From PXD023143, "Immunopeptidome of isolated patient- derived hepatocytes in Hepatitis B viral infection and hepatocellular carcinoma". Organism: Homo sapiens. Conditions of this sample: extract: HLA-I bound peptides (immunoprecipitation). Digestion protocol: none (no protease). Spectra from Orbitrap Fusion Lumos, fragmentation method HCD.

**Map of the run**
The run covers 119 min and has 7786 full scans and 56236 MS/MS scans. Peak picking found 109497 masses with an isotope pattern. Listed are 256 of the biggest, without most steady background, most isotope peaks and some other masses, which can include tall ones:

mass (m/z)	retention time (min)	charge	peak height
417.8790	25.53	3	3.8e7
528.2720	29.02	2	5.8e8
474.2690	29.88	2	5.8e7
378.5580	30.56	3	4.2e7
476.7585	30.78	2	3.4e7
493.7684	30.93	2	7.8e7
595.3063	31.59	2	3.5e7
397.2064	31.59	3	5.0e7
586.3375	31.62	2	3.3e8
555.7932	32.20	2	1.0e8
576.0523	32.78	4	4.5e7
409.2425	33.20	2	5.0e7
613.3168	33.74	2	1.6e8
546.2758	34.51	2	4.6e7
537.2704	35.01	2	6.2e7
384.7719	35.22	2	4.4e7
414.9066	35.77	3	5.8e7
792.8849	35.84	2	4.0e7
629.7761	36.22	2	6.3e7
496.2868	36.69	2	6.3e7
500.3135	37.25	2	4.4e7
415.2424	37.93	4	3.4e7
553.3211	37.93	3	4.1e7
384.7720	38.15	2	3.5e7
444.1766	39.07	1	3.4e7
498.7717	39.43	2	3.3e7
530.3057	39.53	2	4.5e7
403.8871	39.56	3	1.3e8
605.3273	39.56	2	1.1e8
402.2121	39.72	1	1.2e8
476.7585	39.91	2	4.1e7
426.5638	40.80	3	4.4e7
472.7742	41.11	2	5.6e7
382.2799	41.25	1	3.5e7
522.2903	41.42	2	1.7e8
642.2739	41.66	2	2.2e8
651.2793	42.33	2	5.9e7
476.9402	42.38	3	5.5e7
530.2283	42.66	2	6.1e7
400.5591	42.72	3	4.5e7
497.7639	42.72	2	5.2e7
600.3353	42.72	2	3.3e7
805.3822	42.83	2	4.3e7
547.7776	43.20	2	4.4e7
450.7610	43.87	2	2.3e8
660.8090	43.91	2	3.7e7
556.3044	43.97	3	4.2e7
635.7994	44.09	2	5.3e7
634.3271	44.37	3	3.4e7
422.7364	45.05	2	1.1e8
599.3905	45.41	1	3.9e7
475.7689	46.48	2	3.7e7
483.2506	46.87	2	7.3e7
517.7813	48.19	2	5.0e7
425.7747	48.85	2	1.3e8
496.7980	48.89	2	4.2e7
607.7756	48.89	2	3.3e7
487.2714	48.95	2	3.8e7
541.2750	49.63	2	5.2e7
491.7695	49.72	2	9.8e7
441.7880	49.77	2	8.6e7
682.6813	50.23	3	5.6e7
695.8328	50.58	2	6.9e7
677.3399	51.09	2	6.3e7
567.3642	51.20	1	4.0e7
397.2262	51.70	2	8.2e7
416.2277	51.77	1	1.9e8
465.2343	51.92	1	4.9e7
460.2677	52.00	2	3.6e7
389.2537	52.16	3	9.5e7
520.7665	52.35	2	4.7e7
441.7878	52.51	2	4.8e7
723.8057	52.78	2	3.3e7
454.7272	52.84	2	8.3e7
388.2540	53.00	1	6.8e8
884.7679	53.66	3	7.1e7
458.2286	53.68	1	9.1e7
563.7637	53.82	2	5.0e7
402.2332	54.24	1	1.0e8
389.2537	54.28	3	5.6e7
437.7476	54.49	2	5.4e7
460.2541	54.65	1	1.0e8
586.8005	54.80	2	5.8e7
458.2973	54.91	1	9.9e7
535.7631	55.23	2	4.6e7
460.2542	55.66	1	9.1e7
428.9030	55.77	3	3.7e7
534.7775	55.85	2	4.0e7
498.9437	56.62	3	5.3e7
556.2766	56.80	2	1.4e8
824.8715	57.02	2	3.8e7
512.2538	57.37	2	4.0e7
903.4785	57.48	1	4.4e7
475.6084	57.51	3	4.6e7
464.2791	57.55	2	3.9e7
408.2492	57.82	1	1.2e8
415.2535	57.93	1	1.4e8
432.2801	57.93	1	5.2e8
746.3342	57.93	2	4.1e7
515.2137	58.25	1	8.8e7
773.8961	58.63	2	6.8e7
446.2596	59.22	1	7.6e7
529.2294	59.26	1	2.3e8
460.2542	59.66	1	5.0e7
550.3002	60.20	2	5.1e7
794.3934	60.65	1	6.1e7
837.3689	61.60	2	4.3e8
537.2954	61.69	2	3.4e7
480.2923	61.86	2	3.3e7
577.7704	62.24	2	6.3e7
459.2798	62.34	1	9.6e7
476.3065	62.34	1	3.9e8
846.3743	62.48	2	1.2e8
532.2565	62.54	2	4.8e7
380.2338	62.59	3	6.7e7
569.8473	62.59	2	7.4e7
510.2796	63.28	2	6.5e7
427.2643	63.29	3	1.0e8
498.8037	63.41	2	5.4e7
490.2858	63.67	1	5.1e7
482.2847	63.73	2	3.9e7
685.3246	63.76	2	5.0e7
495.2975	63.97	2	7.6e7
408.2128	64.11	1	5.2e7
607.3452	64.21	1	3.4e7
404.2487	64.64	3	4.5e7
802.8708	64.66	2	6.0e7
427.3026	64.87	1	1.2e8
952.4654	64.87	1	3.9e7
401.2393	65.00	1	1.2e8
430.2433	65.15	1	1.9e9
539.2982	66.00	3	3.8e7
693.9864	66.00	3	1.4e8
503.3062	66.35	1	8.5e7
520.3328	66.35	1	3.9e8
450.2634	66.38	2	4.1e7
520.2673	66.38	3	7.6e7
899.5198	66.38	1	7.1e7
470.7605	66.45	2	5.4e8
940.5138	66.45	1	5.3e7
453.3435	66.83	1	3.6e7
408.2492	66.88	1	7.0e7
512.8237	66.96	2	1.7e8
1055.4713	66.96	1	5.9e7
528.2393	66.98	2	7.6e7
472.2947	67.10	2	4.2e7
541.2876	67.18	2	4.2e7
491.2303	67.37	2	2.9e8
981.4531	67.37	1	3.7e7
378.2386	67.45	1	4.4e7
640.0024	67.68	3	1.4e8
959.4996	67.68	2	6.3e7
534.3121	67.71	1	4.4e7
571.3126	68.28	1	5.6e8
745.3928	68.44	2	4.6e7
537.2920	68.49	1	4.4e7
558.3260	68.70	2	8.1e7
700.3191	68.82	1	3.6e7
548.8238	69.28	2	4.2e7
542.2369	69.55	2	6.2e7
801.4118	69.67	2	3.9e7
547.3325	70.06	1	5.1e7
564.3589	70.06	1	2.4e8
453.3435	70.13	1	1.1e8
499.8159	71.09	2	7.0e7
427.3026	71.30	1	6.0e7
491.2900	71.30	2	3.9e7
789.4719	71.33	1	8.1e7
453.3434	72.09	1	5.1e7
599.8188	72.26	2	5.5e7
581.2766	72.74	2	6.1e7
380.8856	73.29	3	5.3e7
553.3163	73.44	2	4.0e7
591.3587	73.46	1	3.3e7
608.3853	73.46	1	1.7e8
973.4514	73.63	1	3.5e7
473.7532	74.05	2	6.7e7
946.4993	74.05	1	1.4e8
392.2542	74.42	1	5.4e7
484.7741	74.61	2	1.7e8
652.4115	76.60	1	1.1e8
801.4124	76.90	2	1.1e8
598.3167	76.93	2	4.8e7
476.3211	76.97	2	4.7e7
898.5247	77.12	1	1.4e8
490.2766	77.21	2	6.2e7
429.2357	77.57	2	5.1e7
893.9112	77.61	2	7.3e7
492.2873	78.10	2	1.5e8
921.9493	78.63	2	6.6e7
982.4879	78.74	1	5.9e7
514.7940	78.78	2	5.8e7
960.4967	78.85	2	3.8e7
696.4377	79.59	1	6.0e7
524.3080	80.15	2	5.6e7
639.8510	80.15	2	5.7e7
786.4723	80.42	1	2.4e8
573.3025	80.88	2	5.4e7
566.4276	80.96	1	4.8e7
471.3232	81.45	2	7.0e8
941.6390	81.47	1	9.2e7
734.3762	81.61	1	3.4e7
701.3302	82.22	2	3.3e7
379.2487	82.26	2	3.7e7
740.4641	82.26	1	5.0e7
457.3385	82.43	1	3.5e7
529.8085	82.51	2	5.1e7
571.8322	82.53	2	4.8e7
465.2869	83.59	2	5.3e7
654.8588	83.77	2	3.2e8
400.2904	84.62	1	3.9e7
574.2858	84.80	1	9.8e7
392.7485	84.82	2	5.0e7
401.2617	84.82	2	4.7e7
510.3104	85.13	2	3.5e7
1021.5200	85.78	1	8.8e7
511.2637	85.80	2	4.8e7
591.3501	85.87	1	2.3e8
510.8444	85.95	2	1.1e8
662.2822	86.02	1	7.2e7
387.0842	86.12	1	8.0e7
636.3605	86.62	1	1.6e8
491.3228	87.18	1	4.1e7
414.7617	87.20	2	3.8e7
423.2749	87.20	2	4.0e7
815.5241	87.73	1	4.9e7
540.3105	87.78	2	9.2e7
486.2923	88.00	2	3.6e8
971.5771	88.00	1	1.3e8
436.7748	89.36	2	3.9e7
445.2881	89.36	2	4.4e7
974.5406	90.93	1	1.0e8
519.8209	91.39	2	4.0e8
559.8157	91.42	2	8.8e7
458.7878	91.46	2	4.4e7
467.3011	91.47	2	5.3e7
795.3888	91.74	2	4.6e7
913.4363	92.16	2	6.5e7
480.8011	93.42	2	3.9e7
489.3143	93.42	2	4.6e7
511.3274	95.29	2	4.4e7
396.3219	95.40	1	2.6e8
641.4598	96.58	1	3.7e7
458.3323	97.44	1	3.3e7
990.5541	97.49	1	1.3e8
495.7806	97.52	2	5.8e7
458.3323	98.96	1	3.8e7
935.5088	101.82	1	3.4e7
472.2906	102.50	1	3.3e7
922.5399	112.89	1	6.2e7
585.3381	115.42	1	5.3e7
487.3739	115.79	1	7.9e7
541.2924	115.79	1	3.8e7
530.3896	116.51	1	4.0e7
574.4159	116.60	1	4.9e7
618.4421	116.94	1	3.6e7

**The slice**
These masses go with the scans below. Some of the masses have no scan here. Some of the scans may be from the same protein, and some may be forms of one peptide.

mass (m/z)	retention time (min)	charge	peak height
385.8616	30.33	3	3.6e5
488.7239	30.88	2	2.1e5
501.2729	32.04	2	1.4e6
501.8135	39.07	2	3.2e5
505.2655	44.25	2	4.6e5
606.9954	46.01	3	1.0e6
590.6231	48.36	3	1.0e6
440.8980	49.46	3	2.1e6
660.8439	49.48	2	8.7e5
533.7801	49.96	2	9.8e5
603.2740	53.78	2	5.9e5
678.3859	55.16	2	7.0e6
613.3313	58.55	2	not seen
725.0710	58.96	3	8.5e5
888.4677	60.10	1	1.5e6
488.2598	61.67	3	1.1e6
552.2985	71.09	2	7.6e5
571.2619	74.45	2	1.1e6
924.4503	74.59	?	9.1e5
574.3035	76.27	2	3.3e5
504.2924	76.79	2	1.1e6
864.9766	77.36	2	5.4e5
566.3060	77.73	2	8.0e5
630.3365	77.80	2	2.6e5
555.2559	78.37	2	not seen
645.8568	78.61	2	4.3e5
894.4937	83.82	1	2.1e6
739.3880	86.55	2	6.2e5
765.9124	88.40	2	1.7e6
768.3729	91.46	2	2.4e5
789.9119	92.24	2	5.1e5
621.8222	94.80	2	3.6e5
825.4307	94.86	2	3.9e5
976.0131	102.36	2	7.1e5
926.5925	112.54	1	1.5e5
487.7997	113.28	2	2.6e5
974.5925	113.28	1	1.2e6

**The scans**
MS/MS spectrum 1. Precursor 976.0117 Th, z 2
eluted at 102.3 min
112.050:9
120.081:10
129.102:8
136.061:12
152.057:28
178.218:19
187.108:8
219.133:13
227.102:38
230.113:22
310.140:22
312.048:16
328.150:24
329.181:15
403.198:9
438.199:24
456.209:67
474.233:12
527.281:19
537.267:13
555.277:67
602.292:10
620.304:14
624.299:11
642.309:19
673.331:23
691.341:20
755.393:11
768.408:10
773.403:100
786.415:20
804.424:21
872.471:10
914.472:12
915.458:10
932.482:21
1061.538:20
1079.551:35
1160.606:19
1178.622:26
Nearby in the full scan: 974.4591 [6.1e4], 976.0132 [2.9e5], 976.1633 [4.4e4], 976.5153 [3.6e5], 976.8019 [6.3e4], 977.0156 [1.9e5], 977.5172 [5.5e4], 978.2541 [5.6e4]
Ion assignments: y2 at 219.13; y7 at 773.40; y8 at 872.47; b6 at 620.30; b7 at 691.34; b8 at 804.42; b9 at 932.48; b10 at 1079.55; b11 at 1178.62; y7-H2O at 755.39; b4-H2O at 403.20; b5-H2O at 474.23; b6-H2O at 602.29; b7-H2O at 673.33; b8-H2O at 786.42; b9-H2O at 914.47; b9-NH3 at 915.46; b10-H2O at 1061.54; b11-H2O at 1160.61; internal VS at 187.11; internal PE at 227.10; internal TQ at 230.11; internal PET-H2O at 310.14; internal PET at 328.15; internal TQV at 329.18; internal PETQ at 456.21; internal PETQV at 555.28; internal PETQVS at 642.31; imm F at 120.08
Suggested sequence: TATFAQALQFVPETQVSL (prob. 90%)

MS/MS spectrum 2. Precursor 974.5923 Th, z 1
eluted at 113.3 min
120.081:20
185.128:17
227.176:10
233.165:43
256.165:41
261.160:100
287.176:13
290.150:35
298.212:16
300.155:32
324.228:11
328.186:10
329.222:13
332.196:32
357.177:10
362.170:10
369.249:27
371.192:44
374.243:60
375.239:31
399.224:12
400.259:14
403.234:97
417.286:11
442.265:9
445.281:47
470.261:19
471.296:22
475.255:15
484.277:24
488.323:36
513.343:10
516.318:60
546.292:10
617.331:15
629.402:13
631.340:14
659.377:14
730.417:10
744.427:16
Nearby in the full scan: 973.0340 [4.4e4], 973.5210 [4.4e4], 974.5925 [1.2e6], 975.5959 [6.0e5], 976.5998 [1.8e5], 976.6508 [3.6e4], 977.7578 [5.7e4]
Ion assignments: b2 at 261.16; b3 at 374.24; b4 at 445.28; b5 at 516.32; b6 at 629.40; b7 at 744.43; y3-H2O at 328.19; a2 at 233.17; a4 at 417.29; a5 at 488.32; internal IAA at 256.17; internal LIA at 298.21; internal ALD at 300.16; internal LIAA at 369.25; internal AALD at 371.19; internal ALDV at 399.22; imm F at 120.08
Suggested sequence: FLIAALDVL (prob. 99%)

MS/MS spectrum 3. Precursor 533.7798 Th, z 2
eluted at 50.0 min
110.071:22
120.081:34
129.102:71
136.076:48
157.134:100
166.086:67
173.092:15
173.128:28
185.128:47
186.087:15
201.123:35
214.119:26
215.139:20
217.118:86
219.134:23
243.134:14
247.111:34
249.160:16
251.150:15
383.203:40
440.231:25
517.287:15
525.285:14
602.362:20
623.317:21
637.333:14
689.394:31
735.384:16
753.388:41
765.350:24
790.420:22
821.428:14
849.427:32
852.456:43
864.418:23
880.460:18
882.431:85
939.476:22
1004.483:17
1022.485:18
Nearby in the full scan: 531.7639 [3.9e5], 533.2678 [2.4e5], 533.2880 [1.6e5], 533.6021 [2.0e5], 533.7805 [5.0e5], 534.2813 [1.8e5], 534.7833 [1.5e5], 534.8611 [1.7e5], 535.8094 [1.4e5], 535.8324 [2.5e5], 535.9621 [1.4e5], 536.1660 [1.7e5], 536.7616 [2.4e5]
Ion assignments: y3 at 383.20; y6 at 753.39; y7 at 882.43; b2 at 185.13; y6-H2O at 735.38; y7-H2O at 864.42; a2 at 157.13; imm H at 110.07
Suggested sequence: ALEEQLHQV (prob. 99%)

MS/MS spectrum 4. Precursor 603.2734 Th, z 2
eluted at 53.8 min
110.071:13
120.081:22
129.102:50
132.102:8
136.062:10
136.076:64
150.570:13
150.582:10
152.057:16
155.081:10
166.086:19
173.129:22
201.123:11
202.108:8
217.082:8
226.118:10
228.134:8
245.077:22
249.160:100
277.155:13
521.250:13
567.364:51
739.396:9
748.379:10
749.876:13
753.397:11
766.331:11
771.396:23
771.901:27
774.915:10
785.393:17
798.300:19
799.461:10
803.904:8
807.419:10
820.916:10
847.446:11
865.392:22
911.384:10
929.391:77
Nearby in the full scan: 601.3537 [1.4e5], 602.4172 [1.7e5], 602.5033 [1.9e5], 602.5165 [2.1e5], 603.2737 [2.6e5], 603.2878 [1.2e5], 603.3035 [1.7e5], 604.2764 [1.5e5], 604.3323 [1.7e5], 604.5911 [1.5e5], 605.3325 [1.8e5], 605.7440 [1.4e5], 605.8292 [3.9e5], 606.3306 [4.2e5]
Ion assignments: y1 at 132.10; y6 at 766.33; y7 at 929.39; b2 at 277.16; y7-CH4SO at 865.39; y7-H2O at 911.38; a2 at 249.16; imm Y at 136.08
Suggested sequence: YIYDKDM[Oxidation]EI (prob. 90%)

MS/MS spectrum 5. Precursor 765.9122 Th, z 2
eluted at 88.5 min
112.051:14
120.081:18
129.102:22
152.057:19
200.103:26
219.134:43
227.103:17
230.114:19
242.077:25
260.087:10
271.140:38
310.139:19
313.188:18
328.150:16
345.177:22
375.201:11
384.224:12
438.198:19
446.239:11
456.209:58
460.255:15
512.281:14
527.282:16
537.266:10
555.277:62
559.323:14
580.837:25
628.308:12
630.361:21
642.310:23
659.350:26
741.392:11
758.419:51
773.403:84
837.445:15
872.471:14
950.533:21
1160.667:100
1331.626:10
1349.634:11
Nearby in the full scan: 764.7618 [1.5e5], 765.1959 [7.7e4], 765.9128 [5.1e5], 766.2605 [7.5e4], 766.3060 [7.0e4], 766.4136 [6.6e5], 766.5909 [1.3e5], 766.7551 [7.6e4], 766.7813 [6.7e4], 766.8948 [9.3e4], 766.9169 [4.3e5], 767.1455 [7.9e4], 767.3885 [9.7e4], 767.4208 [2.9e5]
Compared with scan 1, this peptide measures about 420.20 Da lighter. Recurring here: that scan's y2, y7 and y8. Moved by the same mass: scan 1's b6 to 200.10 (b2 here), b7 to 271.14 (b3 here), b8 to 384.22 (b4 here), b9 to 512.28 (b5 here), b10 to 659.35 (b6 here).
Ion assignments: y2 at 219.13; y7 at 773.40; y8 at 872.47; b2 at 200.10; b3 at 271.14; b4 at 384.22; b5 at 512.28; b6 at 659.35; b7 at 758.42; b7-NH3 at 741.39; internal PET-H2O at 310.14; internal QAL at 313.19; internal PET at 328.15; internal QFV at 375.20; internal PETQ at 456.21; internal ALQF at 460.26; internal PETQV at 555.28; internal PETQVS at 642.31; imm F at 120.08
Suggested sequence: AQALQFVPETQVSL (prob. 99%)

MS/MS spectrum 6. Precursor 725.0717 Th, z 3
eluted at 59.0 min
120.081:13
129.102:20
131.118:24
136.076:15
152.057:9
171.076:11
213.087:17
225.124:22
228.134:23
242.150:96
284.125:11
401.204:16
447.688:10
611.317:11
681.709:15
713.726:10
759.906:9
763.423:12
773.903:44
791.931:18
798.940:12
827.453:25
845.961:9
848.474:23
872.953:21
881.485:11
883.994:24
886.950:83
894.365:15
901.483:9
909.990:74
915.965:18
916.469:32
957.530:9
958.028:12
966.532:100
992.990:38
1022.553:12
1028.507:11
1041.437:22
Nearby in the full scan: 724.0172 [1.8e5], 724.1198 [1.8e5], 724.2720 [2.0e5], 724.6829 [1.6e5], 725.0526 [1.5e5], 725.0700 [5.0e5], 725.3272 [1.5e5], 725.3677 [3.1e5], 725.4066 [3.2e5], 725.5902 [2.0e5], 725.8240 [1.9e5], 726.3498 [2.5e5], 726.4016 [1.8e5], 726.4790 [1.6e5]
Ion assignments: y15 2+ at 845.96; y16 2+ at 881.49; y17 2+ at 909.99; y18 2+ at 966.53; b2 at 242.15; y17-NH3 2+ at 901.48; y18-H2O 2+ at 957.53; y18-NH3 2+ at 958.03; b2-NH3 at 225.12; imm F at 120.08
Suggested sequence: LQIGANTQAAQKLKDKEVAF (prob. 60%); else something else (prob. 40%)

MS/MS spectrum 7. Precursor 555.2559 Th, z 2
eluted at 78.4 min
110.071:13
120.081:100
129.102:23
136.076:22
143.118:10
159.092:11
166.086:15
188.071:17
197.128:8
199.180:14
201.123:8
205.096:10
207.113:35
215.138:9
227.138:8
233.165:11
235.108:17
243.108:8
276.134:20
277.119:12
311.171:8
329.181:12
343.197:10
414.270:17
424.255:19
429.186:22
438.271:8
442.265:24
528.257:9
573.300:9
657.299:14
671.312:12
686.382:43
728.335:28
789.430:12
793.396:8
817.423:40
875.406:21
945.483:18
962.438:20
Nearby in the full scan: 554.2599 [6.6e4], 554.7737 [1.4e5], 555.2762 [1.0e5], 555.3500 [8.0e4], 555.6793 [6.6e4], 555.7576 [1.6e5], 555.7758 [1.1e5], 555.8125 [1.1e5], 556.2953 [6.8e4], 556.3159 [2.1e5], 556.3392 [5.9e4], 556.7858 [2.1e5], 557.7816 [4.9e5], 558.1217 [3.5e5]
Ion assignments: y1 at 205.10; y3 at 429.19; y4 at 528.26; y5 at 657.30; y6 at 728.34; y7 at 875.41; y8 at 962.44; b2 at 235.11; a2 at 207.11; imm H at 110.07; imm F at 120.08; imm W at 159.09
Suggested sequence: FSFAEVHSW (prob. 99%)

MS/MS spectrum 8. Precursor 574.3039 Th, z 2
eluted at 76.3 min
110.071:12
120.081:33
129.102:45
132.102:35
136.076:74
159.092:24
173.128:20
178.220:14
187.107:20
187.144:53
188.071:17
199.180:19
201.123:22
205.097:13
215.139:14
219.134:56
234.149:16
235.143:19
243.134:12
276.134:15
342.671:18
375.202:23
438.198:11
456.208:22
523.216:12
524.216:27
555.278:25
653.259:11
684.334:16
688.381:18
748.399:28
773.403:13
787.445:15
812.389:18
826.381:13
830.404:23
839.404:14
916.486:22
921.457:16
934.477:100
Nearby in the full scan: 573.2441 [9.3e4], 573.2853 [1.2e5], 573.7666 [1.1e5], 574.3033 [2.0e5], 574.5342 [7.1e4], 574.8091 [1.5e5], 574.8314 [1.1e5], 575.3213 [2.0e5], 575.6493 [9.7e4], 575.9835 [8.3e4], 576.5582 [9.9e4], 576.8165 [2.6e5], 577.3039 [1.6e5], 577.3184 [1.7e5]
Compared with scan 5, the neutral mass is about 383.22 Da lighter. Recurring here: that scan's y2 and y7. Shifted by that mass: scan 5's b6 to 276.13 (b2 here), b7 to 375.20 (b3 here).
Ion assignments: y1 at 132.10; y2 at 219.13; y7 at 773.40; b2 at 276.13; b3 at 375.20; b7 at 830.40; y2-H2O at 201.12; b6-H2O at 684.33; b7-H2O at 812.39; internal PETQ at 456.21; internal PETQV at 555.28; imm F at 120.08
Suggested sequence: QFVPETQVSL (prob. 99%)

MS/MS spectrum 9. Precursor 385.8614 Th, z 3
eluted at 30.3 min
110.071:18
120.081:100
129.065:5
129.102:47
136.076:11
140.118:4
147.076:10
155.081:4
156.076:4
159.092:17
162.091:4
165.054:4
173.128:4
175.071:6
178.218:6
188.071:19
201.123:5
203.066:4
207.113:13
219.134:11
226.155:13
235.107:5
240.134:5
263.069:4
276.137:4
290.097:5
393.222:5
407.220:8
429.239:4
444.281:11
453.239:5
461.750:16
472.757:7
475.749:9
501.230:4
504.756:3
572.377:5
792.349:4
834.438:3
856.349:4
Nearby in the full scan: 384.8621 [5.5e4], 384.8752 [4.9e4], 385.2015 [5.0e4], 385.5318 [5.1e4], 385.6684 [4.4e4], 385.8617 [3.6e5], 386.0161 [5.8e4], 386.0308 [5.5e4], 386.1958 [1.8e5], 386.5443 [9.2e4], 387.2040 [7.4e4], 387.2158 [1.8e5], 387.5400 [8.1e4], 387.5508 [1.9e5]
Ion assignments: y2 at 219.13; y4 at 444.28; y5 at 572.38; y7 at 834.44; y9 2+ at 504.76; b2 at 235.11; y2-H2O at 201.12; y9-CH4SO 2+ at 472.76; a2 at 207.11; internal SSD at 290.10; imm F at 120.08
Suggested sequence: FSSDM[Oxidation]KPKTV (prob. 99%)

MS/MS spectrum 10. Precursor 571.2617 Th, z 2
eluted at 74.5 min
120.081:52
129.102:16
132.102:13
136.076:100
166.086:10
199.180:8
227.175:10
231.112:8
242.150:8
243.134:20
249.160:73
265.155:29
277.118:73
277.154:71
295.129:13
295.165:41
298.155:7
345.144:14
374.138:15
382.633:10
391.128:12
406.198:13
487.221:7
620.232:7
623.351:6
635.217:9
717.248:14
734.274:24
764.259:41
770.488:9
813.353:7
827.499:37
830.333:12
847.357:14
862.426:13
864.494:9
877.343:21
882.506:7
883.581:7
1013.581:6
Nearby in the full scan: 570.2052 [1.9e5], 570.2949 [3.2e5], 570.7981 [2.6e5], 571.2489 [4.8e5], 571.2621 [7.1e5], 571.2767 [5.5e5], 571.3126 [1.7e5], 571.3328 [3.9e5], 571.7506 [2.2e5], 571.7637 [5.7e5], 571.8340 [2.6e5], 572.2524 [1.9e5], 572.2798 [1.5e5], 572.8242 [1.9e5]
Ion assignments: y1 at 132.10; y2 at 295.17; b5 at 620.23; b6 at 734.27; b7 at 847.36; y2-H2O at 277.15; b3-NH3 at 374.14; b6-NH3 at 717.25; b7-NH3 at 830.33; imm F at 120.08; imm Y at 136.08
Suggested sequence: FQDDNNLYL (prob. 99%)

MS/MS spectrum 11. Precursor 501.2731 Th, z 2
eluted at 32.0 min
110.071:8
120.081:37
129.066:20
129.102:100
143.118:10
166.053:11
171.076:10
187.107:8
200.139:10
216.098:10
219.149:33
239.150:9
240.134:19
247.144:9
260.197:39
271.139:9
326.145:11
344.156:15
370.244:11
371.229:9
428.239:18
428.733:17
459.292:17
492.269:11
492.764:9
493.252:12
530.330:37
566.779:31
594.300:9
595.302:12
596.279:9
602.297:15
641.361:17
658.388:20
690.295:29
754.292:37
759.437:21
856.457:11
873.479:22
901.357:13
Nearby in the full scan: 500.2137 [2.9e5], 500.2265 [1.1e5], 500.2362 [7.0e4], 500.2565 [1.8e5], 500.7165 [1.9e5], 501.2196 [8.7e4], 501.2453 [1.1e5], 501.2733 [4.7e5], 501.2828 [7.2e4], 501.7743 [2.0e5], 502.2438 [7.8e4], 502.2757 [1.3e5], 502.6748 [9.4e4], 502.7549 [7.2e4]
Ion assignments: y2 at 260.20; y4 at 459.29; y5 at 530.33; y6 at 658.39; y7 at 759.44; y8 at 873.48; b2 at 129.07; b4 at 344.16; y3-H2O at 370.24; y3-NH3 at 371.23; y6-NH3 at 641.36; y8-NH3 at 856.46; y8-H2O 2+ at 428.24; y8-NH3 2+ at 428.73; b4-H2O at 326.15; b7-H2O at 596.28; precursor-H2O 2+ at 492.27; precursor-NH3 2+ at 492.76; internal NT at 216.10; internal QAA at 271.14
Suggested sequence: GANTQAAQKL (prob. 99%)

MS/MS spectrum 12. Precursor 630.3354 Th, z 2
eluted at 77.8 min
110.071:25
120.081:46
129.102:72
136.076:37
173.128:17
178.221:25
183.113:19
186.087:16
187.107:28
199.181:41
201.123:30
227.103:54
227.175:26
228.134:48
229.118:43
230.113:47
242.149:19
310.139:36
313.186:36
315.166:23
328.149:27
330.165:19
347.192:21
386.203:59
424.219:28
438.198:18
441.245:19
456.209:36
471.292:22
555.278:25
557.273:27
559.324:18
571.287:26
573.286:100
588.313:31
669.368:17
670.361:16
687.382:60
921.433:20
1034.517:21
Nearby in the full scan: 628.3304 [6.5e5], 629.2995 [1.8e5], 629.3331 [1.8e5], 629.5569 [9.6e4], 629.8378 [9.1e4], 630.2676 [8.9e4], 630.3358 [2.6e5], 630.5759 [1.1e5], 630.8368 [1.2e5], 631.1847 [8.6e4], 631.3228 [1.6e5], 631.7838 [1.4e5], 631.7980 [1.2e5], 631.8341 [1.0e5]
Ion assignments: y3 at 347.19; y5 at 573.29; b3 at 313.19; b4 at 441.25; b5 at 588.31; b6 at 687.38; y2-H2O at 228.13; y2-NH3 at 229.12; y3-NH3 at 330.17; y5-H2O at 555.28; b4-NH3 at 424.22; b5-NH3 at 571.29; b6-H2O at 669.37; b6-NH3 at 670.36; internal PET-H2O at 310.14; internal PET at 328.15; internal PETQ at 456.21; imm F at 120.08
Suggested sequence: QALQFVPETQV (prob. 99%)

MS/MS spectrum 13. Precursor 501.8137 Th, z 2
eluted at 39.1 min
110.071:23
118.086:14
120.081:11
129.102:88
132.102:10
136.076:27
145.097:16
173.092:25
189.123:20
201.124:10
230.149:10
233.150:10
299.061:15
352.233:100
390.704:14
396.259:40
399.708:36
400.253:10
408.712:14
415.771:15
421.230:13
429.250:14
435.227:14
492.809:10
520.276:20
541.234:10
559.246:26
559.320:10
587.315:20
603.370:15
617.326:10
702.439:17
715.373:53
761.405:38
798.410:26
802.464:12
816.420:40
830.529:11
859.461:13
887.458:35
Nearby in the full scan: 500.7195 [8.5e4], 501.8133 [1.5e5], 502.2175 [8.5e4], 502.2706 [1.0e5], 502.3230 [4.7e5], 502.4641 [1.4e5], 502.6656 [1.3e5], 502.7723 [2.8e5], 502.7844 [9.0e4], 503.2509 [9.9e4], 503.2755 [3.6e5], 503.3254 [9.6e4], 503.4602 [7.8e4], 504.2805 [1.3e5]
Ion assignments: y1 at 132.10; y2 at 233.15; y5 at 603.37; y6 at 702.44; y7 at 830.53; y7 2+ at 415.77; b2 at 173.09; b4 at 400.25; a2 at 145.10; precursor-H2O 2+ at 492.81
Suggested sequence: ATKVIKETL (prob. 99%)

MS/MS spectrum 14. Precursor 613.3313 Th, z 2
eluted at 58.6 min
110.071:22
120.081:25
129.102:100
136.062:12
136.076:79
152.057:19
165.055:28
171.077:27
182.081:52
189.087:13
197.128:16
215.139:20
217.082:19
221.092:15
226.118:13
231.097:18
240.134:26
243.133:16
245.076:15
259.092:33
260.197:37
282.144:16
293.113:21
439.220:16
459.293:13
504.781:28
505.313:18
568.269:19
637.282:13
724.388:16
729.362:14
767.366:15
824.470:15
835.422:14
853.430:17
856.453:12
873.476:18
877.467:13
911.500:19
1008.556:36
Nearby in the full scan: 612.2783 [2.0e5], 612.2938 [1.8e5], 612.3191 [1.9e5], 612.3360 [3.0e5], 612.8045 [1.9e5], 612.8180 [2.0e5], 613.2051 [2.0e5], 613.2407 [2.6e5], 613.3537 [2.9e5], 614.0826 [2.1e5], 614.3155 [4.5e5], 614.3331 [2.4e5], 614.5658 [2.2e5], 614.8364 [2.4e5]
Compared with scan 11, the neutral mass is about 224.12 Da heavier. Shared peaks include scan 11's y2, y4 and y8. Shifted by that mass: that scan's b4 to 568.27 (b6 here).
Ion assignments: y2 at 260.20; y4 at 459.29; y8 at 873.48; b3 at 282.14; b6 at 568.27; b8 at 767.37; y8-NH3 at 856.45; a2 at 197.13
Suggested sequence: [Gln->pyro-Glu]-QIGANTQAAQKL (prob. 90%)

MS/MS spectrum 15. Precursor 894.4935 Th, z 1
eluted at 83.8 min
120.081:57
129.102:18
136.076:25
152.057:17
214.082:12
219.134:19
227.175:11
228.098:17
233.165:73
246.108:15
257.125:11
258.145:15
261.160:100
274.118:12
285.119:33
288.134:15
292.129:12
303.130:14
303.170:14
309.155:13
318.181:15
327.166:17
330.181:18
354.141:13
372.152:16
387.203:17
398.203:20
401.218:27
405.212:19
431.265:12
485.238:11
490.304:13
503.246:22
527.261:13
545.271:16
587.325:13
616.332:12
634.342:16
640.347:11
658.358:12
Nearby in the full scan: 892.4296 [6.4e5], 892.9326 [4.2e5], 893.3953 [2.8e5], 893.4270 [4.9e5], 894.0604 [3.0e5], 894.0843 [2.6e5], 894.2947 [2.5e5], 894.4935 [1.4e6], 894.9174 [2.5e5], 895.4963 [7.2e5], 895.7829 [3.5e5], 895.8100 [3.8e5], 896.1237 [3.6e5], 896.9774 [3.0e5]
Ion assignments: y2 at 219.13; y7 at 634.34; b2 at 261.16; b4 at 431.27; y6-H2O at 503.25; y7-H2O at 616.33; b6-H2O at 587.33; b7-H2O at 658.36; a2 at 233.17; internal LL at 227.18; internal SSA-H2O at 228.10; internal SSA at 246.11; internal LGS at 258.15; internal GSSA at 303.13; imm F at 120.08
Suggested sequence: FLLGSSASL (prob. 90%)

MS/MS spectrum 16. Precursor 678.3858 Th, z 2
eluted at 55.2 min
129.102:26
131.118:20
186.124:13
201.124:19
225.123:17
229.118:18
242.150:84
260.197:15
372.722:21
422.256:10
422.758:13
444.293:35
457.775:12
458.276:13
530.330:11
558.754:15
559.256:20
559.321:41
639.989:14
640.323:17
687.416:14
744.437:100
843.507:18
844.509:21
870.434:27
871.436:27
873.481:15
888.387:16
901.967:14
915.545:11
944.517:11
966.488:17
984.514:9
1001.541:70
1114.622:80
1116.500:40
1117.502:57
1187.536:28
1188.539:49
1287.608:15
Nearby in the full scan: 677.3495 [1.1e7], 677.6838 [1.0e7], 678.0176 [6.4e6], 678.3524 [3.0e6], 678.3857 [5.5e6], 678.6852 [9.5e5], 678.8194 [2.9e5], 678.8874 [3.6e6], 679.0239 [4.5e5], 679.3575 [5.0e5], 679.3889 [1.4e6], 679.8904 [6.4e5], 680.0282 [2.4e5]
Compared with scan 11, this peptide measures about 354.23 Da heavier. The peaks in common include scan 11's y2, y5 and y8.
Ion assignments: y2 at 260.20; y5 at 530.33; y8 at 873.48; y9 at 944.52; y10 at 1001.54; y11 at 1114.62; b2 at 242.15; y10-NH3 at 984.51; b2-NH3 at 225.12
Suggested sequence: LQIGANTQAAQKL (prob. 99%)
Looks chimeric with: VEGAREVEMDAVGKDGRVI/3 at m/z 677.35, with b2 at 229.12; y4 at 444.29; y5 at 559.32; y6 at 687.42; y7 at 744.44; y8 at 843.51; b8 at 870.43; b10 at 1116.50; b11 at 1187.54

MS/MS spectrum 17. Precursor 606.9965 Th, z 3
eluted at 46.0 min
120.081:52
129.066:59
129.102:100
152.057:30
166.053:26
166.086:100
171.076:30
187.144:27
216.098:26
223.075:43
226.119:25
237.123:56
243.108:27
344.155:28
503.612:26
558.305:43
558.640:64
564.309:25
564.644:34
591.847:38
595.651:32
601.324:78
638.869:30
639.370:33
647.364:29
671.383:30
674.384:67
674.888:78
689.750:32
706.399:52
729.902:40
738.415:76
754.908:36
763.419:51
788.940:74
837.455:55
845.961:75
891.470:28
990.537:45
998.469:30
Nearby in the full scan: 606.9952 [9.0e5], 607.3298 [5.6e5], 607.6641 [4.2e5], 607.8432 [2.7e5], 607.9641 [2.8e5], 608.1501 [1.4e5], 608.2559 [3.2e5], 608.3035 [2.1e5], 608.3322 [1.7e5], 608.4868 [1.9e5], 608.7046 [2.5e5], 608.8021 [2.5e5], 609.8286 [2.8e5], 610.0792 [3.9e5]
Ion assignments: y1 at 166.09; y2 at 237.12; y11 2+ at 638.87; y12 2+ at 674.38; y13 2+ at 738.42; y14 2+ at 788.94; y15 2+ at 845.96; y15 3+ at 564.31; b2 at 129.07; b3 at 243.11; b4 at 344.16; y13-NH3 2+ at 729.90; y15-NH3 2+ at 837.46; precursor-NH3 3+ at 601.32; internal NT at 216.10; imm F at 120.08; y15 3+ iso1 at 564.64; y11 2+ iso1 at 639.37; y12 2+ iso1 at 674.89
Suggested sequence: GANTQAAQKLKDKEVAF (prob. 90%)

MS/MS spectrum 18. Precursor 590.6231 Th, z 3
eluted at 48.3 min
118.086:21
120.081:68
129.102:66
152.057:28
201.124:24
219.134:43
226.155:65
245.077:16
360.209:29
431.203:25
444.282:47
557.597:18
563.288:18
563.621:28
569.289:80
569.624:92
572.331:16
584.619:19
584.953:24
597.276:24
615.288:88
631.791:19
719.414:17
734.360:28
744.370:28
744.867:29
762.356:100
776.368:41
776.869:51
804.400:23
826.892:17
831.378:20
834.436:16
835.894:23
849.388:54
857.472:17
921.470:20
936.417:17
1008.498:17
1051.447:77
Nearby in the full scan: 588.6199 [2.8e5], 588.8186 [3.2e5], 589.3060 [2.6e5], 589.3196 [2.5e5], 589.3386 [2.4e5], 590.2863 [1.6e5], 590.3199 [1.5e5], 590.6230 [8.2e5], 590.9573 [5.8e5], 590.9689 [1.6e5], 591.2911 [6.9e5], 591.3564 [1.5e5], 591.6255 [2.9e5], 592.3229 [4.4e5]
Against scan 9, this peptide measures about 614.29 Da heavier. The peaks in common include that scan's y2, y4 and y7. Shifted by that mass: that scan's b2 to 849.39 (b7 here).
Ion assignments: y1 at 118.09; y2 at 219.13; y4 at 444.28; y6 at 719.41; y6 2+ at 360.21; y7 at 834.44; y8 at 921.47; y9 at 1008.50; b3 at 431.20; b5 at 615.29; b6 at 762.36; b7 at 849.39; b8 at 936.42; b9 at 1051.45; b13 2+ at 776.37; b14 2+ at 826.89; y2-H2O at 201.12; y8-CH4SO at 857.47; y10-H2O 2+ at 569.29; b5-H2O at 597.28; b7-H2O at 831.38; a6 at 734.36; precursor-H2O 3+ at 584.62; internal KP at 226.16; imm F at 120.08; precursor-H2O 3+ iso1 at 584.95; b13 2+ iso1 at 776.87
Suggested sequence: [Gln->pyro-Glu]-QYRPSFSSDM[Oxidation]KPKTV (prob. 99%)

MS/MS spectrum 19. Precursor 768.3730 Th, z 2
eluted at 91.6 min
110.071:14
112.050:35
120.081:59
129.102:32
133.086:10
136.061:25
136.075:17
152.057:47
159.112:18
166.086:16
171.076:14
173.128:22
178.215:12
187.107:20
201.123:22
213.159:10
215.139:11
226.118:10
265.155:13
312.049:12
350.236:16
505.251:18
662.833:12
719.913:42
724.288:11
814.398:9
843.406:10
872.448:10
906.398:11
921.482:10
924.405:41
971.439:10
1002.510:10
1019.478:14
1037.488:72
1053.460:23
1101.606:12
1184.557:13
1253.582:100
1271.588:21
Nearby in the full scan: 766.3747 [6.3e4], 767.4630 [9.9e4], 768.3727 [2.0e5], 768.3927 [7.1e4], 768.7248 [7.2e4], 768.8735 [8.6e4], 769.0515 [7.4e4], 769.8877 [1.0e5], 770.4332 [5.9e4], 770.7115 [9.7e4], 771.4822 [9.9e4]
Ion assignments: y1 at 166.09; y2 at 265.16; b2 at 201.12; b9 at 924.41; b10 at 1037.49; b11 at 1184.56; b12 at 1271.59; b9-H2O at 906.40; b10-H2O at 1019.48; b12-H2O at 1253.58; a2 at 173.13; internal SV-CO at 159.11; internal SV at 187.11; internal VI at 213.16; imm H at 110.07; imm F at 120.08
Suggested sequence: TVIGDHGDELFSVF (prob. 90%)

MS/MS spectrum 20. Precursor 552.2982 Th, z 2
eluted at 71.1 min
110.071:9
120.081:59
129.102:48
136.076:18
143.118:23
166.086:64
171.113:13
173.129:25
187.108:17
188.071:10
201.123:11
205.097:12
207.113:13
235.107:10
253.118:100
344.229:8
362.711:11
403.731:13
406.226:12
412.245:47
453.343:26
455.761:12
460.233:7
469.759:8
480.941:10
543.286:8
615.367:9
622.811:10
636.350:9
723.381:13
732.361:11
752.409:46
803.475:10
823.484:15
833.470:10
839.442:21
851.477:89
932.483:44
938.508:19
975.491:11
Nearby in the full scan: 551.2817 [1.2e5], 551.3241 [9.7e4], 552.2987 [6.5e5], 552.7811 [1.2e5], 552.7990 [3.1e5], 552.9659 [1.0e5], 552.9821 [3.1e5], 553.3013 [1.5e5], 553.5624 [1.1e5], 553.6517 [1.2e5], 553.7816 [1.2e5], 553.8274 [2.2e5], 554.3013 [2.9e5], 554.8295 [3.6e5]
Ion assignments: y1 at 166.09; y2 at 253.12; y9 at 975.49; b3 at 344.23; b7 at 752.41; b8 at 851.48; b9 at 938.51; b9 2+ at 469.76; y2-H2O at 235.11; b8-H2O at 833.47; a8 at 823.48; internal VS at 187.11; internal GF at 205.10; imm F at 120.08
Suggested sequence: KSKGFGFVSF (prob. 99%)

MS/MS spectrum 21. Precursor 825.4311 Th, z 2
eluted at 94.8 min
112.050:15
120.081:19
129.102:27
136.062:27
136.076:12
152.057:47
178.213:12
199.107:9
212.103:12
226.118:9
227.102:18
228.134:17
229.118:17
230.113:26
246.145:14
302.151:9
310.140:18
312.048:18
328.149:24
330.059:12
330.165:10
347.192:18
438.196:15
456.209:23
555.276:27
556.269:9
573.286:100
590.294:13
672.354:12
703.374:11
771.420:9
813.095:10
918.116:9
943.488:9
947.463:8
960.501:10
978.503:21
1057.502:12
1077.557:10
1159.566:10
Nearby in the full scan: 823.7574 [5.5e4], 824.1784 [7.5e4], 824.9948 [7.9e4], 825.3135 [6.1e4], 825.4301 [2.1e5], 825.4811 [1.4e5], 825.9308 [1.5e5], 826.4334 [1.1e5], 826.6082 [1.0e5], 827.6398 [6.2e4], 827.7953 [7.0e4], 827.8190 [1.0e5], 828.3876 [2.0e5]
Against scan 12, the neutral mass is about 390.19 Da heavier. Recurring here: that scan's y3 and y5. Shifted by that mass: that scan's b3 to 703.37 (b7 here), b5 to 978.50 (b9 here).
Ion assignments: y2 at 246.15; y3 at 347.19; y5 at 573.29; y6 at 672.35; b6 at 590.29; b7 at 703.37; b9 at 978.50; y2-H2O at 228.13; y2-NH3 at 229.12; y3-NH3 at 330.17; y5-H2O at 555.28; b3-H2O at 302.15; b9-H2O at 960.50; internal PE-CO at 199.11; internal TQ-H2O at 212.10; internal PE at 227.10; internal TQ at 230.11; internal PET-H2O at 310.14; internal PET at 328.15; internal PETQ at 456.21; imm F at 120.08
Suggested sequence: ATFAQALQFVPETQV (prob. 90%)

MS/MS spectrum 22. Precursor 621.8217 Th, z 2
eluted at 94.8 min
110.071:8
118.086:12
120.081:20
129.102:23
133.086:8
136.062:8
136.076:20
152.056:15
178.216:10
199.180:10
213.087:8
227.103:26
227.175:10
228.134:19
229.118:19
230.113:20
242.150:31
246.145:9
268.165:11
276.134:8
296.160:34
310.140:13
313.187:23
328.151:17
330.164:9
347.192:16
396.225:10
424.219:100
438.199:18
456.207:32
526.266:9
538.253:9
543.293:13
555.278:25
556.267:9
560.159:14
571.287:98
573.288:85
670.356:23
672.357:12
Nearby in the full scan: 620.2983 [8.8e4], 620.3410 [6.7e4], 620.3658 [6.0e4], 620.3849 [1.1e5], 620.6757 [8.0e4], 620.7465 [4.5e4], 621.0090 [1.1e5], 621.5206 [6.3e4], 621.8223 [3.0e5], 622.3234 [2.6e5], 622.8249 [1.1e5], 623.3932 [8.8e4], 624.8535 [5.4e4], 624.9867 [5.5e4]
Compared with scan 12, the neutral mass is about 17.03 Da lighter. Shared peaks include scan 12's y3 and y5. Shifted by that mass: scan 12's b3 to 296.16, b4 to 424.22, b5 to 571.29, b6 to 670.36.
Ion assignments: y1 at 118.09; y2 at 246.15; y3 at 347.19; y5 at 573.29; y6 at 672.36; b3 at 296.16; b4 at 424.22; b5 at 571.29; b6 at 670.36; y2-H2O at 228.13; y2-NH3 at 229.12; y3-NH3 at 330.16; y5-H2O at 555.28; a3 at 268.17; a4 at 396.23; a5 at 543.29; internal PE at 227.10; internal TQ at 230.11; internal LQ at 242.15; internal QF at 276.13; internal PET-H2O at 310.14; internal ALQ at 313.19; internal PET at 328.15; internal PETQ at 456.21; imm F at 120.08
Suggested sequence: [Gln->pyro-Glu]-QALQFVPETQV (prob. 99%)

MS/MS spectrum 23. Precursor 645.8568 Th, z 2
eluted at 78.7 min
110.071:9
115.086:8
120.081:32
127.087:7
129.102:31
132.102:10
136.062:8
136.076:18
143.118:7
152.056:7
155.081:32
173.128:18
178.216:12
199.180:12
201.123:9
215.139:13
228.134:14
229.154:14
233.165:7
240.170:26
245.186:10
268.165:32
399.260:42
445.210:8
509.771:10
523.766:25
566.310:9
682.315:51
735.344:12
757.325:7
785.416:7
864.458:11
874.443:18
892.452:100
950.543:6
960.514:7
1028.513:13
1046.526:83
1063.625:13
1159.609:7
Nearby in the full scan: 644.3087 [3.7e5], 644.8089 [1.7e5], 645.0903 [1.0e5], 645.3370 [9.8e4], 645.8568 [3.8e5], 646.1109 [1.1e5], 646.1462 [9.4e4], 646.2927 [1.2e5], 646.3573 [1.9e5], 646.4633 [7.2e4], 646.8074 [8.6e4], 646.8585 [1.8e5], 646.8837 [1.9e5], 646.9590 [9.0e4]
Ion assignments: y1 at 132.10; y2 at 245.19; y4 at 399.26; b2 at 201.12; b6 at 682.32; b8 at 892.45; b10 at 1046.53; b10 2+ at 523.77; b11 at 1159.61; b8-H2O at 874.44; b10-H2O at 1028.51; a2 at 173.13; a8 at 864.46; internal PG-CO at 127.09; internal PG at 155.08; internal LPG at 268.17; imm H at 110.07
Suggested sequence: SLQDHTPLPGII (prob. 90%)

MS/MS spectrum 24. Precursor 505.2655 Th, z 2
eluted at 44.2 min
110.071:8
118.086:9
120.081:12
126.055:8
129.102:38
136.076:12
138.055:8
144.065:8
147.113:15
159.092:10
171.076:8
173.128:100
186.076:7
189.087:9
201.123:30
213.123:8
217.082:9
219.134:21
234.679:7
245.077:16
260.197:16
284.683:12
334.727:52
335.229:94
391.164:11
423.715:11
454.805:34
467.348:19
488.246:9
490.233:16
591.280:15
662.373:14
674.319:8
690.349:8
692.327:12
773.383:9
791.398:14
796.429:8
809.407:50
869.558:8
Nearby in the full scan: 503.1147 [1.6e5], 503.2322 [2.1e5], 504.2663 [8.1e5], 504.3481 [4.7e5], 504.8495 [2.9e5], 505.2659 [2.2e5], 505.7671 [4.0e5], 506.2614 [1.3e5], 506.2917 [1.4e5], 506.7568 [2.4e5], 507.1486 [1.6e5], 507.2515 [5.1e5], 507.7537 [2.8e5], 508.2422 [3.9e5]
Ion assignments: y1 at 118.09; y2 at 219.13; y6 at 662.37; y7 at 809.41; b2 at 201.12; b5 at 591.28; b6 at 690.35; b7 at 791.40; b7-H2O at 773.38; a2 at 173.13; internal M[Oxidation]DK at 391.16; internal M[Oxidation]DKV at 490.23
Suggested sequence: SIM[Oxidation]DKVTTV (prob. 99%)

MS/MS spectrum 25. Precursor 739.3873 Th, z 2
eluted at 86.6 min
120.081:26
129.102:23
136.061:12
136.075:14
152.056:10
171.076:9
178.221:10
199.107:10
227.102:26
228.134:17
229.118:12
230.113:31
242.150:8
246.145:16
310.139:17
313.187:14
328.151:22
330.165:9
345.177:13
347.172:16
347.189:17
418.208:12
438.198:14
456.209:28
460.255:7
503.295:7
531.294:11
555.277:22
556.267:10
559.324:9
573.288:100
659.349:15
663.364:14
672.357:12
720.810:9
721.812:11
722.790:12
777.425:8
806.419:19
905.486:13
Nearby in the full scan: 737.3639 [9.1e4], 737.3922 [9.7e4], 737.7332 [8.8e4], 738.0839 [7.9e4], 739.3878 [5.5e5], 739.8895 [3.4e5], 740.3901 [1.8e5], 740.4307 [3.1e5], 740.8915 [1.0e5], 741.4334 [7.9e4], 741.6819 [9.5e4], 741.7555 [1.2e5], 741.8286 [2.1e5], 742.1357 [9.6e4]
Compared with scan 21, this peptide measures about 172.09 Da lighter. Recurring here: scan 21's y2, y3, y5 and y6. Shifted by that mass: scan 21's b6 to 418.21 (b4 here), b7 to 531.29 (b5 here), b9 to 806.42 (b7 here).
Ion assignments: y2 at 246.15; y3 at 347.19; y5 at 573.29; y6 at 672.36; b3 at 347.17; b4 at 418.21; b5 at 531.29; b6 at 659.35; b7 at 806.42; b8 at 905.49; y2-H2O at 228.13; y2-NH3 at 229.12; y3-NH3 at 330.17; y5-H2O at 555.28; y5-NH3 at 556.27; a5 at 503.30; internal PE-CO at 199.11; internal PE at 227.10; internal TQ at 230.11; internal LQ at 242.15; internal PET-H2O at 310.14; internal QAL at 313.19; internal PET at 328.15; internal PETQ at 456.21; internal ALQF at 460.26; imm F at 120.08
Suggested sequence: FAQALQFVPETQV (prob. 99%)

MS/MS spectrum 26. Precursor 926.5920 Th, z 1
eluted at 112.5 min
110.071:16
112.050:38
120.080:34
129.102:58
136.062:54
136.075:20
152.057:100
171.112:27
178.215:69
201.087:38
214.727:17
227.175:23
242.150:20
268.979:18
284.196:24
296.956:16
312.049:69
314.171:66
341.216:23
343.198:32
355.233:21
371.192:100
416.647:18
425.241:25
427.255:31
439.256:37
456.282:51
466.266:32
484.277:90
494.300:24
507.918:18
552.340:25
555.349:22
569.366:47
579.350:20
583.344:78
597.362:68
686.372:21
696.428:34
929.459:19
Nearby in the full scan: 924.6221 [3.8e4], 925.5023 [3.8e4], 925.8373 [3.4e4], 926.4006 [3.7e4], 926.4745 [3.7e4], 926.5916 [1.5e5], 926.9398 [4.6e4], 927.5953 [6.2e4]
Ion assignments: b2 at 171.11; b3 at 242.15; b4 at 371.19; b5 at 484.28; b6 at 597.36; b7 at 696.43; b5-H2O at 466.27; b6-H2O at 579.35; a4 at 343.20; a5 at 456.28; a6 at 569.37; internal LAE at 314.17; internal LAEI at 427.26
Suggested sequence: GLAEILVLV (prob. 98%)

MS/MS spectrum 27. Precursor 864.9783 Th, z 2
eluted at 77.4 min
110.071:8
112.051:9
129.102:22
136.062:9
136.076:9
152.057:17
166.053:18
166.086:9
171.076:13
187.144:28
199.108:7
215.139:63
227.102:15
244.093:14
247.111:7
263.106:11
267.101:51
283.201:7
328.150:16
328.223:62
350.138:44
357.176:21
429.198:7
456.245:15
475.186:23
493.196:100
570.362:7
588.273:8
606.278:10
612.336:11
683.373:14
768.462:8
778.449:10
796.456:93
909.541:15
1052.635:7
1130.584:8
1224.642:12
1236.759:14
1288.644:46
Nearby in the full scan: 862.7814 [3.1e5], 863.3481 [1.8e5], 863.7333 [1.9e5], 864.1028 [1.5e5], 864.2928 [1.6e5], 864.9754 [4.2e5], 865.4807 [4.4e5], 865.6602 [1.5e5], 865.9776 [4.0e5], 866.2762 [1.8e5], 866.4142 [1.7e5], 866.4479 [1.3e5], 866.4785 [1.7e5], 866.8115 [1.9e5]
Ion assignments: y1 at 166.05; y2 at 267.10; y4 at 493.20; y5 at 606.28; y12 at 1288.64; b2 at 215.14; b3 at 328.22; b10 at 1052.64; b12 at 1236.76; y4-CH4SO at 429.20; y4-H2O at 475.19; y5-H2O at 588.27; y12-CH4SO at 1224.64; a2 at 187.14; internal PE-CO at 199.11; internal PE at 227.10; internal PET at 328.15; internal PETK at 456.25; internal PETKGV at 612.34
Suggested sequence: TLLLPETKGVALPETM[Oxidation] (prob. 99%)

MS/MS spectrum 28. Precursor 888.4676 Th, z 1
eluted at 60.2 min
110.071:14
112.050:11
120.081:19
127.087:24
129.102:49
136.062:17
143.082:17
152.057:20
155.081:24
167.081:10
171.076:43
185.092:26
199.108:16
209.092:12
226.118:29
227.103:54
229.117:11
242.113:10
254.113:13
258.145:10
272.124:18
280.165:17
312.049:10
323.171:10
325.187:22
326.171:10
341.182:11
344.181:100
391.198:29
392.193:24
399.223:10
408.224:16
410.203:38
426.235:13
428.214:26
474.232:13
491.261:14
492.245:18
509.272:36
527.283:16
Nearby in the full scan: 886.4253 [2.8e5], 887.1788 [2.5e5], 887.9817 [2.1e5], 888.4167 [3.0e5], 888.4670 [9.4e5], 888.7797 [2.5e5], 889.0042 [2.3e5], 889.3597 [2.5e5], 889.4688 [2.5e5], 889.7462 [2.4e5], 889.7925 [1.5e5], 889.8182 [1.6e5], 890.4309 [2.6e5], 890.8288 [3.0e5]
Ion assignments: y3 at 344.18; b3 at 258.15; y2-H2O at 229.12; y3-H2O at 326.17; b4-H2O at 341.18; b5-H2O at 428.21; b6-H2O at 527.28; a2 at 129.10
Suggested sequence: GVTTSVPEV (prob. 90%)

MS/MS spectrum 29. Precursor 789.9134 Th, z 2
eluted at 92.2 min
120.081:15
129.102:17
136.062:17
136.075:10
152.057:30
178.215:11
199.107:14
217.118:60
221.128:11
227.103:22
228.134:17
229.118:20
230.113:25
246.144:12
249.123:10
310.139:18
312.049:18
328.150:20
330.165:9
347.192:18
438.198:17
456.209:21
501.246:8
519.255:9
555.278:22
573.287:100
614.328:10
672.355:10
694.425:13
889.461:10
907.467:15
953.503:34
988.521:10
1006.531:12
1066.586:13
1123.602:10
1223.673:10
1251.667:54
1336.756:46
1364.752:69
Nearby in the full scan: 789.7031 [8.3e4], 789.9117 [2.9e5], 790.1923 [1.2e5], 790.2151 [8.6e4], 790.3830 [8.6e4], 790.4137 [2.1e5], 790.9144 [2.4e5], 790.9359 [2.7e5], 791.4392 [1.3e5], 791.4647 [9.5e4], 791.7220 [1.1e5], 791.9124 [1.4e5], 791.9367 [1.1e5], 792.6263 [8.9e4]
Against scan 21, the neutral mass is about 71.04 Da lighter. The peaks in common include scan 21's y2, y3, y5 and y6. Shifted by that mass: that scan's b6 to 519.26 (b5 here), b9 to 907.47 (b8 here).
Ion assignments: y2 at 246.14; y3 at 347.19; y5 at 573.29; y6 at 672.36; b2 at 249.12; b5 at 519.26; b8 at 907.47; b9 at 1006.53; y2-H2O at 228.13; y2-NH3 at 229.12; y3-NH3 at 330.17; y5-H2O at 555.28; b5-H2O at 501.25; b6-H2O at 614.33; b8-H2O at 889.46; b9-H2O at 988.52; a2 at 221.13; internal PET-H2O at 310.14; internal PET at 328.15; internal PETQ at 456.21; imm F at 120.08
Suggested sequence: TFAQALQFVPETQV (prob. 90%)

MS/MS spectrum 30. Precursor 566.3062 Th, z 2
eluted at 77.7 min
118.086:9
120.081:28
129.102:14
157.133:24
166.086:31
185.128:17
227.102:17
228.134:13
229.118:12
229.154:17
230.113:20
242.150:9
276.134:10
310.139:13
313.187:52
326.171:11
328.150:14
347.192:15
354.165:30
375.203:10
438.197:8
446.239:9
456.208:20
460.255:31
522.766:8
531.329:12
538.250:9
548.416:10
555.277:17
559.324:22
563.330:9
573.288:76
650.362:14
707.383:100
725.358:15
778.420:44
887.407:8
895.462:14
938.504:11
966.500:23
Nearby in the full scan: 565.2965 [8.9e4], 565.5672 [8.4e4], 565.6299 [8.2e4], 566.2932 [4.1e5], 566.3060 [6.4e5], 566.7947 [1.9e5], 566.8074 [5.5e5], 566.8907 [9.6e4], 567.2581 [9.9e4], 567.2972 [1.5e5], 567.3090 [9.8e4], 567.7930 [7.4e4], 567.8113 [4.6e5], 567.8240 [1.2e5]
Against scan 12, this peptide measures about 128.06 Da lighter. Recurring here: that scan's y3 and y5. Moved by the same mass: that scan's b3 to 185.13 (b2 here), b4 to 313.19 (b3 here), b5 to 460.26 (b4 here), b6 to 559.32 (b5 here).
Ion assignments: y1 at 118.09; y3 at 347.19; y5 at 573.29; b2 at 185.13; b3 at 313.19; b4 at 460.26; b5 at 559.32; y2-H2O at 228.13; y2-NH3 at 229.12; y5-H2O at 555.28; a2 at 157.13; a5 at 531.33; internal PET-H2O at 310.14; internal VPE at 326.17; internal PET at 328.15; internal QFV at 375.20; internal PETQ at 456.21; imm F at 120.08
Suggested sequence: ALQFVPETQV (prob. 99%)

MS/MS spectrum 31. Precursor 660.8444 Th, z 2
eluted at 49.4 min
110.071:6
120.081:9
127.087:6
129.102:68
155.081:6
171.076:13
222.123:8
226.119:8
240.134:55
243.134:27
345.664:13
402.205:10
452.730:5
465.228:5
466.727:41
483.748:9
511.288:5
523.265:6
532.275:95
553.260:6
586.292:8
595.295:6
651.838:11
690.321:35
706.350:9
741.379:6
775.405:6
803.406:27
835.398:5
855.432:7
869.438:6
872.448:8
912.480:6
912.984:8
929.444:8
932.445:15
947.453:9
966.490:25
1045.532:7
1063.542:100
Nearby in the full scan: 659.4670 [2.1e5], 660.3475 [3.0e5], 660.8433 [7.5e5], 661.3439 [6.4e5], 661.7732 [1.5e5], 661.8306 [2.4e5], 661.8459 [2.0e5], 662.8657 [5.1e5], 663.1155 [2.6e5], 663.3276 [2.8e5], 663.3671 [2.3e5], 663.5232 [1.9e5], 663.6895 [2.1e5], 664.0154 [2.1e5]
Ion assignments: y4 at 511.29; y6 at 741.38; y7 at 869.44; y8 at 966.49; y8 2+ at 483.75; y9 at 1063.54; y9 2+ at 532.28; b8 at 947.45; b10 2+ at 595.30; y2-H2O at 243.13; y9-H2O at 1045.53; y9-H2O 2+ at 523.27; b2-H2O at 240.13; b8-H2O at 929.44; b8-H2O 2+ at 465.23; b10-H2O 2+ at 586.29; precursor-H2O 2+ at 651.84; internal PQ at 226.12; internal PPQTE at 553.26; internal PPQTEH at 690.32; internal PQTEHI at 706.35; imm H at 110.07
Suggested sequence: EKPPQTEHIEL (prob. 99%)

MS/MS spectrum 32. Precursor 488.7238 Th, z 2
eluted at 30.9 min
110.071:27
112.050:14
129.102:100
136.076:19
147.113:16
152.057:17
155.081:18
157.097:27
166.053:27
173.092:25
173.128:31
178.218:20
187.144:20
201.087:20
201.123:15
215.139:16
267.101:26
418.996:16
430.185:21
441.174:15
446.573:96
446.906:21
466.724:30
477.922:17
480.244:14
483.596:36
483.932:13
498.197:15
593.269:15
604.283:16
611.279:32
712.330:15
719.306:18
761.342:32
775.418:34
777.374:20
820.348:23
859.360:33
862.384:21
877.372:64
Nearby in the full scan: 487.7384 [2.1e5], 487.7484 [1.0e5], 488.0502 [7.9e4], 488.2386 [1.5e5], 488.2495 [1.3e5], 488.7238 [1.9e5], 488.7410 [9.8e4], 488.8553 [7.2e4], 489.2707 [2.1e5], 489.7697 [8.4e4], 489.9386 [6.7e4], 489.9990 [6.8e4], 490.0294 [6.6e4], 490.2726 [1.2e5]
Ion assignments: y1 at 166.05; y2 at 267.10; y6 at 719.31; y7 at 820.35; y8 at 877.37; b2 at 157.10; y8-H2O at 859.36; y8-H2O 2+ at 430.19; a2 at 129.10; internal TDSH at 441.17; imm H at 110.07
Suggested sequence: VGTDSHITM[Oxidation] (prob. 99%)

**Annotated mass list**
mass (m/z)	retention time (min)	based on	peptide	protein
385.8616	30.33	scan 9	FSSDM[Oxidation]KPKTV	CES1
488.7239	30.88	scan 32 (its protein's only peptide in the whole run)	VGTDSHITM[Oxidation]	IREB2 (rests on one peptide)
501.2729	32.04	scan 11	GANTQAAQKL	CES1
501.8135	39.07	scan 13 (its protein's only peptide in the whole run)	ATKVIKETL	MTR (rests on one peptide)
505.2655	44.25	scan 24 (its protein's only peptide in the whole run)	SIM[Oxidation]DKVTTV	SBF2 (rests on one peptide)
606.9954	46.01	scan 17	GANTQAAQKLKDKEVAF	CES1
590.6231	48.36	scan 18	[Gln->pyro-Glu]-QYRPSFSSDM[Oxidation]KPKTV	CES1
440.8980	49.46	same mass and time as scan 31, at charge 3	EKPPQTEHIEL	CES1
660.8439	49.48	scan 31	EKPPQTEHIEL	CES1
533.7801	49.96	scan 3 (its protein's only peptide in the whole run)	ALEEQLHQV	KRT27 (or a close relative), a contaminant (rests on one peptide)
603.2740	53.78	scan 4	YIYDKDM[Oxidation]EI	USP22
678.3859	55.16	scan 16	LQIGANTQAAQKL	CES1
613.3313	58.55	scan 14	[Gln->pyro-Glu]-QIGANTQAAQKL	CES1
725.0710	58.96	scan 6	LQIGANTQAAQKLKDKEVAF (uncertain)	CES1, if the peptide is right
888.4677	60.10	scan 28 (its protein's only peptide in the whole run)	GVTTSVPEV	RIN3 (rests on one peptide)
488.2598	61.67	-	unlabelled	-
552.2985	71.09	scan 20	KSKGFGFVSF	PABPC1 (or a close relative)
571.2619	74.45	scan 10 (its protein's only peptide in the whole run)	FQDDNNLYL	CDC42BPA (rests on one peptide)
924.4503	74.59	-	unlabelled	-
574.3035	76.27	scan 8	QFVPETQVSL	UQCRC1
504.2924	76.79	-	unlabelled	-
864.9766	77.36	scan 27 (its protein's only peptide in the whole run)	TLLLPETKGVALPETM[Oxidation]	SLC22A1 (rests on one peptide)
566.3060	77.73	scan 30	ALQFVPETQV	UQCRC1
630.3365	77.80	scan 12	QALQFVPETQV	UQCRC1
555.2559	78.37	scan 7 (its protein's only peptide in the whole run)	FSFAEVHSW	BBS7 (rests on one peptide)
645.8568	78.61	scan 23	SLQDHTPLPGII	ACOX2
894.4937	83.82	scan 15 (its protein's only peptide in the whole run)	FLLGSSASL	TAPBPL (rests on one peptide)
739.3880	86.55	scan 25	FAQALQFVPETQV	UQCRC1
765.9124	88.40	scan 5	AQALQFVPETQVSL	UQCRC1
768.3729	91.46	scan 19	TVIGDHGDELFSVF	CES1
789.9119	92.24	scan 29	TFAQALQFVPETQV	UQCRC1
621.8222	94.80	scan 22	[Gln->pyro-Glu]-QALQFVPETQV	UQCRC1
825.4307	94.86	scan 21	ATFAQALQFVPETQV	UQCRC1
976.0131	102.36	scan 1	TATFAQALQFVPETQVSL	UQCRC1
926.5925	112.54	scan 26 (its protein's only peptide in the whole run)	GLAEILVLV	KLHL21 (rests on one peptide)
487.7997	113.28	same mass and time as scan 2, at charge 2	FLIAALDVL	USP22 (or a close relative)
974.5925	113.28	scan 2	FLIAALDVL	USP22 (or a close relative)

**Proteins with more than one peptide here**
- Scans 1, 5, 8, 12, 21, 22, 25, 29 and 30: 8 peptides of Cytochrome b-c1 complex subunit 1, mitochondrial (UQCRC1, P31930). These scans cover residues 35-52 of its 480 residues.
- Scans 2 and 4: 2 peptides of Ubiquitin carboxyl-terminal hydrolase 22 (USP22, Q9UPT9). These scans cover residues 118-126 and 266-274 of its 525 residues. 1 of the peptides could also come from a close relative.
- Scans 9, 11, 14, 16, 17, 18, 19 and 31: 8 peptides of Liver carboxylesterase 1 (CES1, P23141). These scans cover residues 450-476, 527-546 and 557-567 of its 567 residues. Scan 6 may belong here too.